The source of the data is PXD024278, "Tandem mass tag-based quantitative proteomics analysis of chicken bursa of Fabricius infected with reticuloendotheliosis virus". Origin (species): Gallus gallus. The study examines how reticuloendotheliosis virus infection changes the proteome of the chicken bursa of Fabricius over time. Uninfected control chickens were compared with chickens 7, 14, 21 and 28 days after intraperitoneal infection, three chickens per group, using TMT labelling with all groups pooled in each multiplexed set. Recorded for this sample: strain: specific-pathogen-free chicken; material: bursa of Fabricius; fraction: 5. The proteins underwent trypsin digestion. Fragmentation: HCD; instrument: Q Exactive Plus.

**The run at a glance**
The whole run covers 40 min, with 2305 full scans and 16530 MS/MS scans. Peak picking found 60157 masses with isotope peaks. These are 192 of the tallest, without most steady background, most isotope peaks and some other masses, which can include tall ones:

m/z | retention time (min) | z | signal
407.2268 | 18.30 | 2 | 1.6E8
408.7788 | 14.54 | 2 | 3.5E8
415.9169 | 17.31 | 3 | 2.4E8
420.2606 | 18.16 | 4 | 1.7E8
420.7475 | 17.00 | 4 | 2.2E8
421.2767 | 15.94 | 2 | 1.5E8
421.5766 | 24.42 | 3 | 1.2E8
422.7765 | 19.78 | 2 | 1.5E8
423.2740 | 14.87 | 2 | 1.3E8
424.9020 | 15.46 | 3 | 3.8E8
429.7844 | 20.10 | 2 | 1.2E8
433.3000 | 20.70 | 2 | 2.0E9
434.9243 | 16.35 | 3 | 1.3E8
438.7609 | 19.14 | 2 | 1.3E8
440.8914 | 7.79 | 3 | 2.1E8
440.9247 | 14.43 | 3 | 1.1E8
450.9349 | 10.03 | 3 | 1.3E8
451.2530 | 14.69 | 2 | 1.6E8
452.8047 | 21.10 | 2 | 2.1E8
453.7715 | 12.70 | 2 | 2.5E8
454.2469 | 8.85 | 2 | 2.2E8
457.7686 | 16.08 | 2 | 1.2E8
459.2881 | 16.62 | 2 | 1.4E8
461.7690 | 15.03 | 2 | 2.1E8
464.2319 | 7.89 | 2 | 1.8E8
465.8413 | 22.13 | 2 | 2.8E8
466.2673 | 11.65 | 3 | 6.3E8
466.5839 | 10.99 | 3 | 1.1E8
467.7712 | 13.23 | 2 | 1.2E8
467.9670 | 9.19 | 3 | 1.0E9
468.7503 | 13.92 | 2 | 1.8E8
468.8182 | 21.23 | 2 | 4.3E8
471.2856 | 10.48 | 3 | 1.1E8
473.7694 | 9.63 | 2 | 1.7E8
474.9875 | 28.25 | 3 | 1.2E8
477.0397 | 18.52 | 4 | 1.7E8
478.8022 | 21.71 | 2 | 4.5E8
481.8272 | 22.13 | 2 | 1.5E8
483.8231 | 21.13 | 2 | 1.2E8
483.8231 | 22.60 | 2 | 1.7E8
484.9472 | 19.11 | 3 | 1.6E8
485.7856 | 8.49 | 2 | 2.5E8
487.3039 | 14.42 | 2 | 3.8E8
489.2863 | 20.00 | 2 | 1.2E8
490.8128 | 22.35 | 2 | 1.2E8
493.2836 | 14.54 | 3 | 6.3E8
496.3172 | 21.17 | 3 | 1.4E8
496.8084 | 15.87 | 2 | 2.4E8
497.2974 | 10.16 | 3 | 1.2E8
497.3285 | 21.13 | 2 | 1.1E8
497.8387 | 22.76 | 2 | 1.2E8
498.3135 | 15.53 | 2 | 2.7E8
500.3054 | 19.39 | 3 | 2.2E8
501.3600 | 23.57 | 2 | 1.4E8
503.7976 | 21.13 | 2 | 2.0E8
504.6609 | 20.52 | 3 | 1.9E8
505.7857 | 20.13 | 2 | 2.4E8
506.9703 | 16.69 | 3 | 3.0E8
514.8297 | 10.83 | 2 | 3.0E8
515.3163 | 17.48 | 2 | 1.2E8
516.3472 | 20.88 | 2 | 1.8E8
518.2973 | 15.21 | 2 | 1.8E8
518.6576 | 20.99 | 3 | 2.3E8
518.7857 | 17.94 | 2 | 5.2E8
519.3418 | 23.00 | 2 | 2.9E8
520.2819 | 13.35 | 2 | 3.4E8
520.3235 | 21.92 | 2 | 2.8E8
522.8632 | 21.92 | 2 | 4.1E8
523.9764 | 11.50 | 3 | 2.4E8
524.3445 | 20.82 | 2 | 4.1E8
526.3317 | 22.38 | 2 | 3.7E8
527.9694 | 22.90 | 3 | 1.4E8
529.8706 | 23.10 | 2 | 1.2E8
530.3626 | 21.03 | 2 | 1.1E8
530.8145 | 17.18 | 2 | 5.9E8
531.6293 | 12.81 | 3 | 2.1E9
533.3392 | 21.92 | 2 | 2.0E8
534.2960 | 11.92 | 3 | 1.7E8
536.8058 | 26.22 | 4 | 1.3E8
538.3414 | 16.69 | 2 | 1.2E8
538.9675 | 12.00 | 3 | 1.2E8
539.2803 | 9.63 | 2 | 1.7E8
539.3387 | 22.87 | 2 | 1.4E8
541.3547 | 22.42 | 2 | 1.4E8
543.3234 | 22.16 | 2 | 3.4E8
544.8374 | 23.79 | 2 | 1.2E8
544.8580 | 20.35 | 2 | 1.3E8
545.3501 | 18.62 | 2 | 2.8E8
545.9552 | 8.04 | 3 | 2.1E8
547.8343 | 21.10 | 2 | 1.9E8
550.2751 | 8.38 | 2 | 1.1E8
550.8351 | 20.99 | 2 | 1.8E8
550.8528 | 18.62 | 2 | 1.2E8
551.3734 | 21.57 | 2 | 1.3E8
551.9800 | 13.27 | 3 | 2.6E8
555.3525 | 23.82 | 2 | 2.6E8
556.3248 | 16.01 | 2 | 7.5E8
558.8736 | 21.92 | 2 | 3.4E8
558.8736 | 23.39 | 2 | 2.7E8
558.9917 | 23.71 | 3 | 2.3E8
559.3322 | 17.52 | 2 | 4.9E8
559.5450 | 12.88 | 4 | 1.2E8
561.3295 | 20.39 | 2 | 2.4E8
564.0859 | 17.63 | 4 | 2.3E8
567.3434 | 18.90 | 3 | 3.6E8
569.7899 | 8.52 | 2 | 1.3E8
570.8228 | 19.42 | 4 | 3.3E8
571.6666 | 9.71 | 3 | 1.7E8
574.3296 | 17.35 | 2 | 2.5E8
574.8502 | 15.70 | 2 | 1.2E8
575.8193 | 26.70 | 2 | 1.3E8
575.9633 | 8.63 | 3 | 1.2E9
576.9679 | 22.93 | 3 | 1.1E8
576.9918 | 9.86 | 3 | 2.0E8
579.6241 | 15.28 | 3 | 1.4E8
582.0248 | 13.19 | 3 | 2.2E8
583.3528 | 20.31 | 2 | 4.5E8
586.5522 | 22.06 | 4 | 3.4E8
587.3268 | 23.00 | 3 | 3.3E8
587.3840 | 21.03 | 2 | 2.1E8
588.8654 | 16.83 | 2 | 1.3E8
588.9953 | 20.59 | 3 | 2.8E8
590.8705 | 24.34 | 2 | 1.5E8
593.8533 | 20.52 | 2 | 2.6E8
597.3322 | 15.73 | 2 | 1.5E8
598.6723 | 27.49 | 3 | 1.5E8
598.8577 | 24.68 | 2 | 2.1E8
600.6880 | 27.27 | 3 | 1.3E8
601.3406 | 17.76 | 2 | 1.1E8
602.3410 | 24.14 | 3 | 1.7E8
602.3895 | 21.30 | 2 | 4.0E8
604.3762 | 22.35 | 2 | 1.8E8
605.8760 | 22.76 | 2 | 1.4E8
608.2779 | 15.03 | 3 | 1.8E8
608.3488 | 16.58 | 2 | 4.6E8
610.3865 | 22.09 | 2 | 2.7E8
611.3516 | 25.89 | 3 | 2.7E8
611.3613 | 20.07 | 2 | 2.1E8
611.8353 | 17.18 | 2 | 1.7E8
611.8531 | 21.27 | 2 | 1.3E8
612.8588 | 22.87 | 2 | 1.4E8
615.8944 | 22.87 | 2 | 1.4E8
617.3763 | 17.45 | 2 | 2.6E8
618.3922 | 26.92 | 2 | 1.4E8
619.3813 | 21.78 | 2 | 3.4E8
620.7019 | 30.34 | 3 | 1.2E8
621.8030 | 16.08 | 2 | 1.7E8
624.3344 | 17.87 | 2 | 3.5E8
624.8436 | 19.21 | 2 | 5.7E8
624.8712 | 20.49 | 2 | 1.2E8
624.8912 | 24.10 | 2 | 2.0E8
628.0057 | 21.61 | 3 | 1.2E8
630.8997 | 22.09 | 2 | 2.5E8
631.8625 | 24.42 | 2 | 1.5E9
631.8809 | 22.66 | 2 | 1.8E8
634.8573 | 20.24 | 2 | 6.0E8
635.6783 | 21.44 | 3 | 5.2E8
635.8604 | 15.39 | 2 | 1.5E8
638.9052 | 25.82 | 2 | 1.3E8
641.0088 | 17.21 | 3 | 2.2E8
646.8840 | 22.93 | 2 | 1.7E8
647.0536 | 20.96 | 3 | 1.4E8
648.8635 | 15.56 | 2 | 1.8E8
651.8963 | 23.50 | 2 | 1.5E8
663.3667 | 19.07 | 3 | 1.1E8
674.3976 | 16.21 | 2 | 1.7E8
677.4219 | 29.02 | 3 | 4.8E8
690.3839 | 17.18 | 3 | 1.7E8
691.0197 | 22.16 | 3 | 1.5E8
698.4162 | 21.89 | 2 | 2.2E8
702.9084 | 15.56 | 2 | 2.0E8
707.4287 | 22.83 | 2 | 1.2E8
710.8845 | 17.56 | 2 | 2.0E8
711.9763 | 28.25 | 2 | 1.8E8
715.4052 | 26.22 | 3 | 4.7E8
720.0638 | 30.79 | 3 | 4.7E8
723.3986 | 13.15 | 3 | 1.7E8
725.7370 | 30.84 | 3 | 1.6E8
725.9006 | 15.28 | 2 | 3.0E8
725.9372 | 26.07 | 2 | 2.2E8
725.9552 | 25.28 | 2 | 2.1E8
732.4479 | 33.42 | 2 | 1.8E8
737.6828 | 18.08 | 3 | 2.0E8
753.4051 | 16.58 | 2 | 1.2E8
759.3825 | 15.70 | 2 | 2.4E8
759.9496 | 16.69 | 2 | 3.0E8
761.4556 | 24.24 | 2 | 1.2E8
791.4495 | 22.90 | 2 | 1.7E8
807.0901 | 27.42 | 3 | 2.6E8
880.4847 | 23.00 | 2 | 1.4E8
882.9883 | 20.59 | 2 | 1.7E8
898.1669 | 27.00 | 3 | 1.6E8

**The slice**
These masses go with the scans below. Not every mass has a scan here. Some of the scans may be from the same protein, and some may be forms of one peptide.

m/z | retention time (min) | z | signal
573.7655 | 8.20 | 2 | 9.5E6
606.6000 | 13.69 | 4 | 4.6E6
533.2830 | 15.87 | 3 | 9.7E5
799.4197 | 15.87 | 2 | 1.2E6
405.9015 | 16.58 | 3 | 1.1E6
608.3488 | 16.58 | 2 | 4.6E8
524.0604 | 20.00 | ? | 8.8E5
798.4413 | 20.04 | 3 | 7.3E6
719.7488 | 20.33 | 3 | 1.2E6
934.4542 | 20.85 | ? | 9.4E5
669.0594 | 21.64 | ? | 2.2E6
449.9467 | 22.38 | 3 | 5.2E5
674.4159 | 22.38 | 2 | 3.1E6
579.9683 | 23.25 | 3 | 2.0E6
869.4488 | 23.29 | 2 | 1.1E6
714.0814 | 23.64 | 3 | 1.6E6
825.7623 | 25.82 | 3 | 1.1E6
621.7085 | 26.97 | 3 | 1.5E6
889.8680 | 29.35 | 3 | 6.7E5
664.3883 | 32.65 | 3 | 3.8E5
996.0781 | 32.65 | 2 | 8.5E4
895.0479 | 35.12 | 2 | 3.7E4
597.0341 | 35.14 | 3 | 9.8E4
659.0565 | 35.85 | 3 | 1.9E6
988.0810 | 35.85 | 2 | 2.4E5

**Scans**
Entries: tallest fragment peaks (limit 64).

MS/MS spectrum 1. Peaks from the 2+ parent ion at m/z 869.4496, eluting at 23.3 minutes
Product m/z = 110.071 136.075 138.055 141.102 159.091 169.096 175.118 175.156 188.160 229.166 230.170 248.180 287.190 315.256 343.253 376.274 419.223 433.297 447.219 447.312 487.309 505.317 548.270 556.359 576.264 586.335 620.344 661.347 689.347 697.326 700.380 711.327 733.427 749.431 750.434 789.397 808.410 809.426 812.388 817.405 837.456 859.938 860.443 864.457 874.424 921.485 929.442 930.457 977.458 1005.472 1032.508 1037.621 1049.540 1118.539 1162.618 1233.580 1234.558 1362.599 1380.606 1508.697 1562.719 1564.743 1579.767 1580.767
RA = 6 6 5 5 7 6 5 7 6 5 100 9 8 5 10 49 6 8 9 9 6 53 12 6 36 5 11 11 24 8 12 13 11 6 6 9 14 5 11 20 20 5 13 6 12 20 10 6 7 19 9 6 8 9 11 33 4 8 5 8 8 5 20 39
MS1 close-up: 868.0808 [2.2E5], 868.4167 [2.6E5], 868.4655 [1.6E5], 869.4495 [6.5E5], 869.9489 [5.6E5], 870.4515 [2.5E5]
Best match: (+229.16)-GC(+57.02)EIQGMLDEK(+229.16)
Match confidence: 99%
From: RNA helicase aquarius (AQR, A0A8V0XHD1)
Ions assigned:
mz,ion
230.170,intact tag
505.317,y2
376.274,y1
576.264,b3
1233.580,b9
689.347,b4
817.405,b5
921.485,y6
1005.472,b7
860.443,prec-H2O++
548.270,a3
874.424,b6
620.344,y3
733.427,y4
661.347,a4
1162.618,y8
1118.539,b8
1032.508,y7-NH3
447.219,b2
1049.540,y7
287.190,b1
1362.599,b10
864.457,y5
487.309,y2-H2O
419.223,a2

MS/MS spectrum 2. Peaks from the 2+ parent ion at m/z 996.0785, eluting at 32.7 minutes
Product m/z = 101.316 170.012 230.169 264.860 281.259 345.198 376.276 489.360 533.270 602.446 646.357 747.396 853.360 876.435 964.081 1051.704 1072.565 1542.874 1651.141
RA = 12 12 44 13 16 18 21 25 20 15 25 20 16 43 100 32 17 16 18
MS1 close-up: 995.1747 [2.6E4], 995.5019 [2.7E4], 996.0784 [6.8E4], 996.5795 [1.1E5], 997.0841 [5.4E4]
Best match: (+229.16)-DSTLTEPVVM(+15.99)ALLK(+229.16)
Match confidence: 99%
From: Protein phosphatase 2 regulatory subunit B'gamma (PPP2R5C, A0A3Q2U021)
Ions assigned:
mz,ion
230.169,intact tag
876.435,b6
1051.704,y8-CH4SO
489.360,y2
646.357,b4
376.276,y1
533.270,b3
747.396,b5
345.198,b1
1072.565,b8
1542.874,y12-NH3
602.446,y3

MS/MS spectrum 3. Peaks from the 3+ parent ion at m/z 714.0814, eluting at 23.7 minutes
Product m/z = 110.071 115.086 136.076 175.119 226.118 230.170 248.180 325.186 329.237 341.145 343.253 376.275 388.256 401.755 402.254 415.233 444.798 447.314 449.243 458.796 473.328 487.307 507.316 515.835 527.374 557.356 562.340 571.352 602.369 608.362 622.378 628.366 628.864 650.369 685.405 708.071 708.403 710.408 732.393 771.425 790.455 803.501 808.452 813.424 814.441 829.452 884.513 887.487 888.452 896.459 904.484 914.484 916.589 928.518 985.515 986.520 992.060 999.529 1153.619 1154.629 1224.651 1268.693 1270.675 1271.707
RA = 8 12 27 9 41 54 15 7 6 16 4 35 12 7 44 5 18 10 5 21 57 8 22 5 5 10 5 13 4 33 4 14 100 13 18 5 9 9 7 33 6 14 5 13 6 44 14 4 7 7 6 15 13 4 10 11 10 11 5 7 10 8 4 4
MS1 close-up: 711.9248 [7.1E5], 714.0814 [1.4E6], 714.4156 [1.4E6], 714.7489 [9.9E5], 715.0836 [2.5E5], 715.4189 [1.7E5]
Best match: (+229.16)-K(+229.16)SELPQDIYTMK(+229.16)
Match confidence: 99%
From: Protein phosphatase 2 regulatory subunit B'gamma (PPP2R5C, A0A3Q2U021)
Ions assigned:
mz,ion
628.864,b7++
230.170,intact tag
402.254,b3++
226.118,internal PQ
376.275,y1
608.362,y3
771.425,y4
136.076,imm Y
507.316,y2
458.796,b4++
685.405,b8++
341.145,internal PQD
803.501,b3
884.513,y5
571.352,b6++
916.589,b4
999.529,y6
1224.651,y8
708.403,prec-NH3+++
808.452,b10-H2O++
708.071,prec-H2O+++

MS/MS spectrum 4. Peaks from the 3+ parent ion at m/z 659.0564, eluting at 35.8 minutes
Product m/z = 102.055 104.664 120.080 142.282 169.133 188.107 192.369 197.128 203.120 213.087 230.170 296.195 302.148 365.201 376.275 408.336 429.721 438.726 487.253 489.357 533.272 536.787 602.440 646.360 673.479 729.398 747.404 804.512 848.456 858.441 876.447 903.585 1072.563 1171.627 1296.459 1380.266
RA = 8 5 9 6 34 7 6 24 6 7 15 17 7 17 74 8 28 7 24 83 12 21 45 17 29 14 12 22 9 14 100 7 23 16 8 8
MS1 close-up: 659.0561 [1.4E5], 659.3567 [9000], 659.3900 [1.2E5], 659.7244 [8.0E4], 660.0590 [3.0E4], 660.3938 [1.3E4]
Against scan 2, this peptide measures about 16.00 Da lighter. The peaks in common include scan 2's b3, b4, b5, b6, b8, y1, y2 and y3.
Best match: (+229.16)-DSTLTEPVVMALLK(+229.16)
Match confidence: 99%
From: Protein phosphatase 2 regulatory subunit B'gamma (PPP2R5C, A0A3Q2U021)
Ions assigned:
mz,ion
876.447,b6
489.357,y2
376.275,y1
602.440,y3
169.133,internal PV-CO
673.479,y4
197.128,internal PV
1072.563,b8
804.512,y5
296.195,internal PVV
646.360,b4
1171.627,b9
230.170,intact tag
729.398,b5-H2O
858.441,b6-H2O
533.272,b3
747.404,b5
848.456,a6
102.055,imm E
903.585,y6

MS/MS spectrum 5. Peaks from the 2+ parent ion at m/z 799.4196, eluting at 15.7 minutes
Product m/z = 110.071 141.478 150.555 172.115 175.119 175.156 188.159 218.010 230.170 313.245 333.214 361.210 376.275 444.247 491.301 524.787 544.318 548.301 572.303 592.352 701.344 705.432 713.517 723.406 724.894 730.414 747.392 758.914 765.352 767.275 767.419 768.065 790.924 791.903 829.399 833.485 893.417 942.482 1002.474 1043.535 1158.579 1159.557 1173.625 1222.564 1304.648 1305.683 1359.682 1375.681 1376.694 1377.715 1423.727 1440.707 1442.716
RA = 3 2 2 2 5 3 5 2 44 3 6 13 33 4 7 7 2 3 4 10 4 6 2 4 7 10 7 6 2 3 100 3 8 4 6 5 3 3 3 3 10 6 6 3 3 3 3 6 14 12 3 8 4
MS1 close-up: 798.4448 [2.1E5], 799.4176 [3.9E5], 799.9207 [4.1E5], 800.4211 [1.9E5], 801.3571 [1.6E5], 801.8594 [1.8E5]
Best match: (+229.16)-MM(+15.99)QEQITDK(+229.16)
Match confidence: 98%
From: Pre-mRNA-splicing factor CWC22 homolog (CWC22, Q5ZKA3)
Ions assigned:
mz,ion
767.419,prec-CH4SO++
230.170,intact tag
376.275,y1
361.210,b1
592.352,y3
491.301,y2
705.432,y4
1173.625,y8-CH4SO
333.214,a1
833.485,y5
572.303,b3-CH4SO
701.344,b4-CH4SO
444.247,b2-CH4SO
1043.535,b7-CH4SO
1222.564,b8
893.417,b5
765.352,b4

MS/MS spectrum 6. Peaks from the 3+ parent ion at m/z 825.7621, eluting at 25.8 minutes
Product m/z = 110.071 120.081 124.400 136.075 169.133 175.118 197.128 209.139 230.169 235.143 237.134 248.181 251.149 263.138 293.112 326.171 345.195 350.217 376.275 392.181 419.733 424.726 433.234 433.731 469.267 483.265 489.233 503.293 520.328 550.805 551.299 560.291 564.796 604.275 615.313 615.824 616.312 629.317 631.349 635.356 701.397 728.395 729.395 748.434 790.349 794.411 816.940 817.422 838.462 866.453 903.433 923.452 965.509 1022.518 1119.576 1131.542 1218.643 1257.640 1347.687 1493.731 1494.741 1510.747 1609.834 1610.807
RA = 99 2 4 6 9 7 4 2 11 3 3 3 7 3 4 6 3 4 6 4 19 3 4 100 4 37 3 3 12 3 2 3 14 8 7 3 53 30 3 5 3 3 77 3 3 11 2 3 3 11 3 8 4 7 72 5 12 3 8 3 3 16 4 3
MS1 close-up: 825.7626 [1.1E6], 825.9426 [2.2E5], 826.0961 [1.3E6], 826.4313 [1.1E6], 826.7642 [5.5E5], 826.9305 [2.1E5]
Best match: (+229.16)-DGVDLHVYEVPVEYQTVQR
Match confidence: 99%
From: Pyroglutamyl-peptidase I (PGPEP1, A0A8V1A8F9)
Ions assigned:
mz,ion
433.731,b6++
110.071,imm H
729.395,b5
1119.576,y9
616.312,b4
483.265,b7++
629.317,b9++
1510.747,y12
564.796,b8++
1218.643,y10
230.169,intact tag
866.453,b6
794.411,y6
169.133,internal VP-CO
1347.687,y11
923.452,y7
251.149,internal LH
175.118,y1
1022.518,y8
326.171,internal EVP
136.075,imm Y
392.181,internal VYE
293.112,internal YE
197.128,internal VP
350.217,internal LHV
235.143,internal VY-CO
838.462,a6
560.291,y9++
263.138,internal VY
1494.741,y12-NH3 M+1
345.195,b1
424.726,b6-H2O++
503.293,y4
237.134,internal HV
1493.731,y12-NH3
489.233,internal YEVP
631.349,y5
701.397,a5
209.139,internal HV-CO

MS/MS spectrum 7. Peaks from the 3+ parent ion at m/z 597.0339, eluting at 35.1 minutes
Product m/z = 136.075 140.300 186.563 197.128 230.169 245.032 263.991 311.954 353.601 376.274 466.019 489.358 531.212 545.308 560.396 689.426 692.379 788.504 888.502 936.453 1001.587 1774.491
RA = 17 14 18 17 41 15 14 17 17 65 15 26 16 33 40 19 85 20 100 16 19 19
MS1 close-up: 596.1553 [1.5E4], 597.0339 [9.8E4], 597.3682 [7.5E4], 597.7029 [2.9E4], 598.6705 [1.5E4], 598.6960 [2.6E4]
Best match: (+229.16)-VSEFPVIVEALK(+229.16)
Match confidence: 99%
From: Synembryn (RIC8B, A0A1D5PF61)
Ions assigned:
mz,ion
888.502,b6
692.379,b4
376.274,y1
230.169,intact tag
560.396,y3
545.308,b3
489.358,y2
788.504,y5
1001.587,b7
689.426,y4
197.128,internal PV

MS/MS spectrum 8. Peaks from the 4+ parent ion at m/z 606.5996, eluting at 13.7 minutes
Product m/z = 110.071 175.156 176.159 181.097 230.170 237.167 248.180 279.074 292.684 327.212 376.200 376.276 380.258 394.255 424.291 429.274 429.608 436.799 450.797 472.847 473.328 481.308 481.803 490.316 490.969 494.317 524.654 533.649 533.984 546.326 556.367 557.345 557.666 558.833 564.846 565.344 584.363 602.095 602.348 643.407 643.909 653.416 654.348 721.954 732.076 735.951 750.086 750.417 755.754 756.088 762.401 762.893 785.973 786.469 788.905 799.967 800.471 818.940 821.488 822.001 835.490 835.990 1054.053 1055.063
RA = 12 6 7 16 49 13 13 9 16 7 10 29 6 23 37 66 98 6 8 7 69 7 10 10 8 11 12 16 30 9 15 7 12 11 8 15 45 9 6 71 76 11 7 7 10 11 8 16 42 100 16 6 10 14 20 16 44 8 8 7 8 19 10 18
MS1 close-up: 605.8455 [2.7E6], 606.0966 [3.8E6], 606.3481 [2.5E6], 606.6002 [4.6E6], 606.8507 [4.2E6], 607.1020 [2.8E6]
Best match: (+229.16)-K(+229.16)AELSESEEDK(+229.16)GGK(+229.16)
Match confidence: 99%
From: Serine/arginine repetitive matrix protein 1 (SRRM1, Q5ZMJ9)
Ions assigned:
mz,ion
230.170,intact tag
424.291,y4++
376.276,y1
394.255,b3++
788.905,b10++
762.401,y10++
558.833,b6++
494.317,b5++
490.316,y3
481.803,y5++
602.095,prec-H2O++++
546.326,y6++
818.940,y11++
450.797,b4++
602.348,b7++

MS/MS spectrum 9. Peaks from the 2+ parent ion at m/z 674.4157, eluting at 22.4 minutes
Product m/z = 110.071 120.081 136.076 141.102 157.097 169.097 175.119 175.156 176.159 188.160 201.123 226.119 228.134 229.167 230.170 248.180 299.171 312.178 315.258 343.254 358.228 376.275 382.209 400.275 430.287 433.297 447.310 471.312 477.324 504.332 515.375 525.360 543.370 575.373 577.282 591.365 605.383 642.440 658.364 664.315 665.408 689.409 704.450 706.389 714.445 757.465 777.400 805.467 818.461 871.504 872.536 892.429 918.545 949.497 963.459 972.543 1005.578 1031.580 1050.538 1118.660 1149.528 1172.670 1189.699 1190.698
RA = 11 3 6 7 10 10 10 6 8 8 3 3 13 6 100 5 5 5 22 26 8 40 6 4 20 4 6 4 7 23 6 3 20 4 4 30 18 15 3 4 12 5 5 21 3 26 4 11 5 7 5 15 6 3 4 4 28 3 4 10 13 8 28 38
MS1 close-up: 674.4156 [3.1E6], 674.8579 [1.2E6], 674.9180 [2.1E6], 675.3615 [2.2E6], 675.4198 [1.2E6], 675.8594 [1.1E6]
Best match: (+229.16)-ISLVDNTK(+229.16)
Match confidence: 99%
From: Epsilon-sarcoglycan (SGCE, A0A8V0X9R2)
Ions assigned:
mz,ion
230.170,intact tag
376.275,y1
591.365,y3
1005.578,y7
757.465,b5
343.254,b1
315.258,a1
706.389,y4
430.287,b2
543.370,b3
642.440,b4
665.408,prec-H2O++
805.467,y5
871.504,b6
477.324,y2
918.545,y6
515.375,a3
972.543,b7
525.360,b3-H2O

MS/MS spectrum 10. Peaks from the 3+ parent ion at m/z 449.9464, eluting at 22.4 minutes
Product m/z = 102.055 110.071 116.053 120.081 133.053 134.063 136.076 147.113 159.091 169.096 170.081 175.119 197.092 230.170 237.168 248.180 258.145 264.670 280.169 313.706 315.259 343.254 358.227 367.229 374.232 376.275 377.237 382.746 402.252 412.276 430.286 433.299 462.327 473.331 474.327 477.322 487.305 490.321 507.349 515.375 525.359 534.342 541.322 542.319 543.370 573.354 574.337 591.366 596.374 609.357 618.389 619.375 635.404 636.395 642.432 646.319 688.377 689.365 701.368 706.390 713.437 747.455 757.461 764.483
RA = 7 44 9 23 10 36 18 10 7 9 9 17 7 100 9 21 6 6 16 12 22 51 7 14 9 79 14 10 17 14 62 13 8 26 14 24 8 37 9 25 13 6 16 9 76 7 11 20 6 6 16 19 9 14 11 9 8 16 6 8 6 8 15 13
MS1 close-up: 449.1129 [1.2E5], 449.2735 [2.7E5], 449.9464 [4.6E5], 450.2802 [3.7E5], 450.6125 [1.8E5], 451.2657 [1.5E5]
Same neutral mass as scan 9, in a different charge state and at about the same time. Recurring here: that scan's b2, b3, b4, b5, y1, y2, y3 and y4.
Best match: (+229.16)-ISLVDNTK(+229.16)
Match confidence: 99%
From: Epsilon-sarcoglycan (SGCE, A0A8V0X9R2)
Ions assigned:
mz,ion
230.170,intact tag
376.275,y1
543.370,b3
430.286,b2
343.254,b1
515.375,a3
477.322,y2
315.259,a1
591.366,y3
689.365,y4-NH3
757.461,b5
412.276,b2-H2O
525.359,b3-H2O
574.337,y3-NH3
642.432,b4
706.390,y4
688.377,y4-H2O
573.354,y3-H2O

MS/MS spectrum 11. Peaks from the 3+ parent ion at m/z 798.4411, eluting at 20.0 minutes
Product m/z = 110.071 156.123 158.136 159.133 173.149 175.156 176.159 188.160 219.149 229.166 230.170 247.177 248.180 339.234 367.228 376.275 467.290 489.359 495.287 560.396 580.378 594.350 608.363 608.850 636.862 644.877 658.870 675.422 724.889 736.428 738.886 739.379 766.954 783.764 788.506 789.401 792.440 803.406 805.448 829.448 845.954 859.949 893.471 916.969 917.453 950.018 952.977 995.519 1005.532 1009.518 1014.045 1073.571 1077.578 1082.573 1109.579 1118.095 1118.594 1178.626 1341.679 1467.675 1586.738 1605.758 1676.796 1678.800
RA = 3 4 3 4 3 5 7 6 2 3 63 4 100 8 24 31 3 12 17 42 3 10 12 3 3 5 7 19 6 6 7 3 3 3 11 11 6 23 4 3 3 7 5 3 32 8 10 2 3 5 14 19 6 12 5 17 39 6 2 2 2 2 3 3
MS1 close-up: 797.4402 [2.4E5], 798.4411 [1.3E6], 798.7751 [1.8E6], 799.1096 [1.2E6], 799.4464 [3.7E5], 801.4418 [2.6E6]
Best match: not identified

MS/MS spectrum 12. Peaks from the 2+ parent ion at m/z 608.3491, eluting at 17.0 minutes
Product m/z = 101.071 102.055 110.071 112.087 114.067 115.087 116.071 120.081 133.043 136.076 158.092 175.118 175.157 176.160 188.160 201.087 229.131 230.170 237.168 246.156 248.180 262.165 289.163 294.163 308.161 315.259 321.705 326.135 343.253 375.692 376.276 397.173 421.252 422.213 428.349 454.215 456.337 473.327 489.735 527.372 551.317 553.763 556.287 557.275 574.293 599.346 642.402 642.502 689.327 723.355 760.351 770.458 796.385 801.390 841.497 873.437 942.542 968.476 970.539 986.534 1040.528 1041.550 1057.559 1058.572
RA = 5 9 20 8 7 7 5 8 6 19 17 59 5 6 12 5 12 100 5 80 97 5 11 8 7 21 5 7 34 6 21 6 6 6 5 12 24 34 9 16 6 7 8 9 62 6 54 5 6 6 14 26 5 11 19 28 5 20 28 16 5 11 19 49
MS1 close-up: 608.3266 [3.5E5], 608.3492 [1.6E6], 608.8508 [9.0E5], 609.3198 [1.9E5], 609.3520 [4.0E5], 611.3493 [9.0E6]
Best match: (+229.16)-LLADQAEAR
Match confidence: 99%
From: Ribosomal protein L19 (RPL19, A0A8V0ZSH5)
Ions assigned:
mz,ion
230.170,intact tag
246.156,y2
574.293,y5
175.118,y1
642.402,b4
343.253,b1
970.539,b7
873.437,y8
770.458,b5
456.337,b2
315.259,a1
841.497,b6
158.092,y1-NH3
527.372,b3
760.351,y7
229.131,y2-NH3
102.055,imm E
112.087,imm R-NH3
556.287,y5-H2O
599.346,prec-H2O++
942.542,a7
101.071,imm Q
201.087,internal AE

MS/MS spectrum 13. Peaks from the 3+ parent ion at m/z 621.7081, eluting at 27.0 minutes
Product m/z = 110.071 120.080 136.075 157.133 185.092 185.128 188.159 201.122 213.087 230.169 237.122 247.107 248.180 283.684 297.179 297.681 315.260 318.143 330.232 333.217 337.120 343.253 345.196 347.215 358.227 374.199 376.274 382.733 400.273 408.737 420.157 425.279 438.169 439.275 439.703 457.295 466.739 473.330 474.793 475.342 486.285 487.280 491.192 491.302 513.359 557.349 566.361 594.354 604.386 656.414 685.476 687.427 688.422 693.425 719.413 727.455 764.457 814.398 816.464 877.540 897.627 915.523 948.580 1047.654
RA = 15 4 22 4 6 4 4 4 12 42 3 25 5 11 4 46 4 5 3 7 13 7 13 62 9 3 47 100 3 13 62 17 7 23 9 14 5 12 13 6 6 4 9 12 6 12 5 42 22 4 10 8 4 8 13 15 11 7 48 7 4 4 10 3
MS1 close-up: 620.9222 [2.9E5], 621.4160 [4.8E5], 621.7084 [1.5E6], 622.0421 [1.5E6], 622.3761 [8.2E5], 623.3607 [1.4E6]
Best match: (+229.16)-LNHVAIAVPDLDK(+229.16)
Match confidence: 99%
From: Methylmalonyl-CoA epimerase, mitochondrial (MCEE, A0A8V1A245)
Ions assigned:
mz,ion
382.733,b5++
347.215,b4++
816.464,y5
376.274,y1
297.681,b3++
230.169,intact tag
594.354,b3
439.275,b6++
604.386,y3
110.071,imm H
457.295,b2
474.793,b7++
719.413,y4
408.737,y5++
491.302,y2
213.087,internal PD
764.457,b5
948.580,b7
693.425,b4
343.253,b1
877.540,b6
185.092,internal PD-CO
566.361,a3
315.260,a1
157.133,internal AI-CO
185.128,internal AI
1047.654,b8

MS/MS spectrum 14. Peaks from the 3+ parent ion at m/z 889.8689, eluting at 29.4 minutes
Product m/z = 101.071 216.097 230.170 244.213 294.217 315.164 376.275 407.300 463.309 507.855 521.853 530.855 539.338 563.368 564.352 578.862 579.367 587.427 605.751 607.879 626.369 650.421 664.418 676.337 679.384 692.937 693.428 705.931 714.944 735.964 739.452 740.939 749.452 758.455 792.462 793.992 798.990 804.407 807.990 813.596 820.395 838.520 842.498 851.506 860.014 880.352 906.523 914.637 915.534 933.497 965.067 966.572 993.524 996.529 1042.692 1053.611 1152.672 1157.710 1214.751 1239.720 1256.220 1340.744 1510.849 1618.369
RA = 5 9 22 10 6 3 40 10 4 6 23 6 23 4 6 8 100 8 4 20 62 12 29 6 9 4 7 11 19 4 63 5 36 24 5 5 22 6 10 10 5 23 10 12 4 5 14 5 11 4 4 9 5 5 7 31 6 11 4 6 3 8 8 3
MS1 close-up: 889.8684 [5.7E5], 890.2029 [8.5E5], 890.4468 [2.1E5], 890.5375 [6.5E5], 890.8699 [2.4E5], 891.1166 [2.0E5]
Best match: (+229.16)-K(+229.16)LLTQN(+0.98)GITSVSQVISYK(+229.16)
Match confidence: 99%
From: Ribosomal L1 domain-containing protein 1 (RSL1D1, A0A8V0ZD69)
Ions assigned:
mz,ion
579.367,b6++
739.452,y4
626.369,y3
376.275,y1
749.452,b10-H2O++
1053.611,y7
664.418,b8++
758.455,b10++
521.853,b5++
838.520,y5
539.338,y2
230.170,intact tag
798.990,b11-H2O++
607.879,b7++
714.944,b9++
906.523,b13-H2O++
851.506,b12++
705.931,b9-H2O++
1157.710,b6
915.534,b13++
807.990,b11++
813.596,b3
407.300,b3++
842.498,b12-H2O++
216.097,internal SQ
966.572,y6
587.427,b1
1340.744,y10
1510.849,y12
1042.692,b5
294.217,b1++
1152.672,y8
1239.720,y9
914.637,b4
101.071,imm Q
965.067,b14++
1214.751,b7
315.164,internal VSQ

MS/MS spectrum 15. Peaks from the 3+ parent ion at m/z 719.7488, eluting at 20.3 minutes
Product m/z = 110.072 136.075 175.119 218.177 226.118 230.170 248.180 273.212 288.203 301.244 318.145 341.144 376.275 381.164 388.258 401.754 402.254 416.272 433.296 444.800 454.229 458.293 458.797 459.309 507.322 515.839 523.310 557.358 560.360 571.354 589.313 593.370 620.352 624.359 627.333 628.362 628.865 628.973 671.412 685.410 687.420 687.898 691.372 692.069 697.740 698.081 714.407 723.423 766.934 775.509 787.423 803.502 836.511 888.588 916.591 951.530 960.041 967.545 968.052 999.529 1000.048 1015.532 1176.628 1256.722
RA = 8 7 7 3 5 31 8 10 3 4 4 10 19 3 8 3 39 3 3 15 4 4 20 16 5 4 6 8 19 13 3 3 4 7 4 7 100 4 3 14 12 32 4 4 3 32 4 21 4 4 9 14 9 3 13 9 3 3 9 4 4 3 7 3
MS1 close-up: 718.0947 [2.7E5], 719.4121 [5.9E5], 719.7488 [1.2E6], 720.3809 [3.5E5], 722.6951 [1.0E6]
Best match: (+229.16)-K(+229.16)SELPQDIYTM(+15.99)K(+229.16) at M+1
Match confidence: 99%
From: Protein phosphatase 2 regulatory subunit B'gamma (PPP2R5C, A0A3Q2U021)
Ions assigned:
mz,ion
628.865,b7++
402.254,b3++
698.081,prec-CH4SO+++
230.170,intact tag
723.423,y4-CH4SO
458.797,b4++
560.360,y3-CH4SO
376.275,y1
685.410,b8++
803.502,b3
916.591,b4
571.354,b6++
341.144,internal PQD
836.511,y5-CH4SO
787.423,y4
951.530,y6-CH4SO
624.359,y3
136.075,imm Y
523.310,y2
507.322,b5++
226.118,internal PQ
454.229,internal LPQD
766.934,b9++
775.509,a3
620.352,b7-NH3++
888.588,a4
1256.722,b7
1015.532,y6

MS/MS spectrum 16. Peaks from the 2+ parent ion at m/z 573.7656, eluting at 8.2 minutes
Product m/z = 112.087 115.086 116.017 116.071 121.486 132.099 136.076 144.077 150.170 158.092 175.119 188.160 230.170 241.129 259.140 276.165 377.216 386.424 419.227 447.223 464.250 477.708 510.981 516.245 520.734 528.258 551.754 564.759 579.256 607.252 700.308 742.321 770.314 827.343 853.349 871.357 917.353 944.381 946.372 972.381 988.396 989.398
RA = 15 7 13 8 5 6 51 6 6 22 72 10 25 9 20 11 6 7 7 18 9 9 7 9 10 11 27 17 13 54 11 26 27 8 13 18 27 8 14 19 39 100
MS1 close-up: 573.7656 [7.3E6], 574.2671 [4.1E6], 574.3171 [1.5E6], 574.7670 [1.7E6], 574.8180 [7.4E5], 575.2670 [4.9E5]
Best match: (+229.16)-GC(+57.02)C(+57.02)YTTR
Match confidence: 98%
From: Ribosomal L1 domain-containing protein 1 (RSL1D1, A0A8V0ZD69)
Ions assigned:
mz,ion
175.119,y1
607.252,b3
136.076,imm Y
770.314,b4
742.321,a4
230.170,intact tag
158.092,y1-NH3
259.140,y2-NH3
447.223,b2
871.357,b5
564.759,prec-H2O++
112.087,imm R-NH3
853.349,b5-H2O
579.256,a3
276.165,y2
700.308,y5
419.227,a2
377.216,y3

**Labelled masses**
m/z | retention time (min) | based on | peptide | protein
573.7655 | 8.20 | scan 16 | (+229.16)-GC(+57.02)C(+57.02)YTTR | RSL1D1
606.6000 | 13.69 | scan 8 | (+229.16)-K(+229.16)AELSESEEDK(+229.16)GGK(+229.16) | SRRM1
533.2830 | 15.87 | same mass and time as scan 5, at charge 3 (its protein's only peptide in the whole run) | (+229.16)-MM(+15.99)QEQITDK(+229.16) | CWC22 (rests on one peptide)
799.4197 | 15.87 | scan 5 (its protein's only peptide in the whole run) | (+229.16)-MM(+15.99)QEQITDK(+229.16) | CWC22 (rests on one peptide)
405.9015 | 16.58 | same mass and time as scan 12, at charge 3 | (+229.16)-LLADQAEAR | RPL19
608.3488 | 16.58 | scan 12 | (+229.16)-LLADQAEAR | RPL19
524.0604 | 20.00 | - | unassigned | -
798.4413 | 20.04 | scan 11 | unassigned | -
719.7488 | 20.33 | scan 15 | (+229.16)-K(+229.16)SELPQDIYTM(+15.99)K(+229.16) at M+1 | PPP2R5C
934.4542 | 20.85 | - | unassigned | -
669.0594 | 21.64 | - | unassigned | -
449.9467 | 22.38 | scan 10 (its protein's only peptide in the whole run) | (+229.16)-ISLVDNTK(+229.16) | SGCE (rests on one peptide)
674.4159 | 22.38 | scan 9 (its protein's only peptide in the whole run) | (+229.16)-ISLVDNTK(+229.16) | SGCE (rests on one peptide)
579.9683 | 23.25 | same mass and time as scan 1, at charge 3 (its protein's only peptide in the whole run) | (+229.16)-GC(+57.02)EIQGMLDEK(+229.16) | AQR (rests on one peptide)
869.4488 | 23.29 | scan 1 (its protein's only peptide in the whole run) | (+229.16)-GC(+57.02)EIQGMLDEK(+229.16) | AQR (rests on one peptide)
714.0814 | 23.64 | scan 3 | (+229.16)-K(+229.16)SELPQDIYTMK(+229.16) | PPP2R5C
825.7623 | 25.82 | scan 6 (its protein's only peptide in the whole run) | (+229.16)-DGVDLHVYEVPVEYQTVQR | PGPEP1 (rests on one peptide)
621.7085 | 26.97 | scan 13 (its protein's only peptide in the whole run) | (+229.16)-LNHVAIAVPDLDK(+229.16) | MCEE (rests on one peptide)
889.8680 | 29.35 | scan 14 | (+229.16)-K(+229.16)LLTQN(+0.98)GITSVSQVISYK(+229.16) | RSL1D1
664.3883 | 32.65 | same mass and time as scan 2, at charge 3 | (+229.16)-DSTLTEPVVM(+15.99)ALLK(+229.16) | PPP2R5C
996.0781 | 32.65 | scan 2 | (+229.16)-DSTLTEPVVM(+15.99)ALLK(+229.16) | PPP2R5C
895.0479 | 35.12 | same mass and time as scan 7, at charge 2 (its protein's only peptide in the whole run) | (+229.16)-VSEFPVIVEALK(+229.16) | RIC8B (rests on one peptide)
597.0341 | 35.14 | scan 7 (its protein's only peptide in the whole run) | (+229.16)-VSEFPVIVEALK(+229.16) | RIC8B (rests on one peptide)
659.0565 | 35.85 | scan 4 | (+229.16)-DSTLTEPVVMALLK(+229.16) | PPP2R5C
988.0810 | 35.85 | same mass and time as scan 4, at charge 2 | (+229.16)-DSTLTEPVVMALLK(+229.16) | PPP2R5C

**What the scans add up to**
- Scans 2, 3, 4 and 15: 2 peptides of Protein phosphatase 2 regulatory subunit B'gamma (PPP2R5C, A0A3Q2U021). These scans cover residues 334-347 and 552-563 of its 580 residues.
- Scans 14 and 16: 2 peptides of Ribosomal L1 domain-containing protein 1 (RSL1D1, A0A8V0ZD69). These scans cover residues 93-110 and 186-192 of its 443 residues.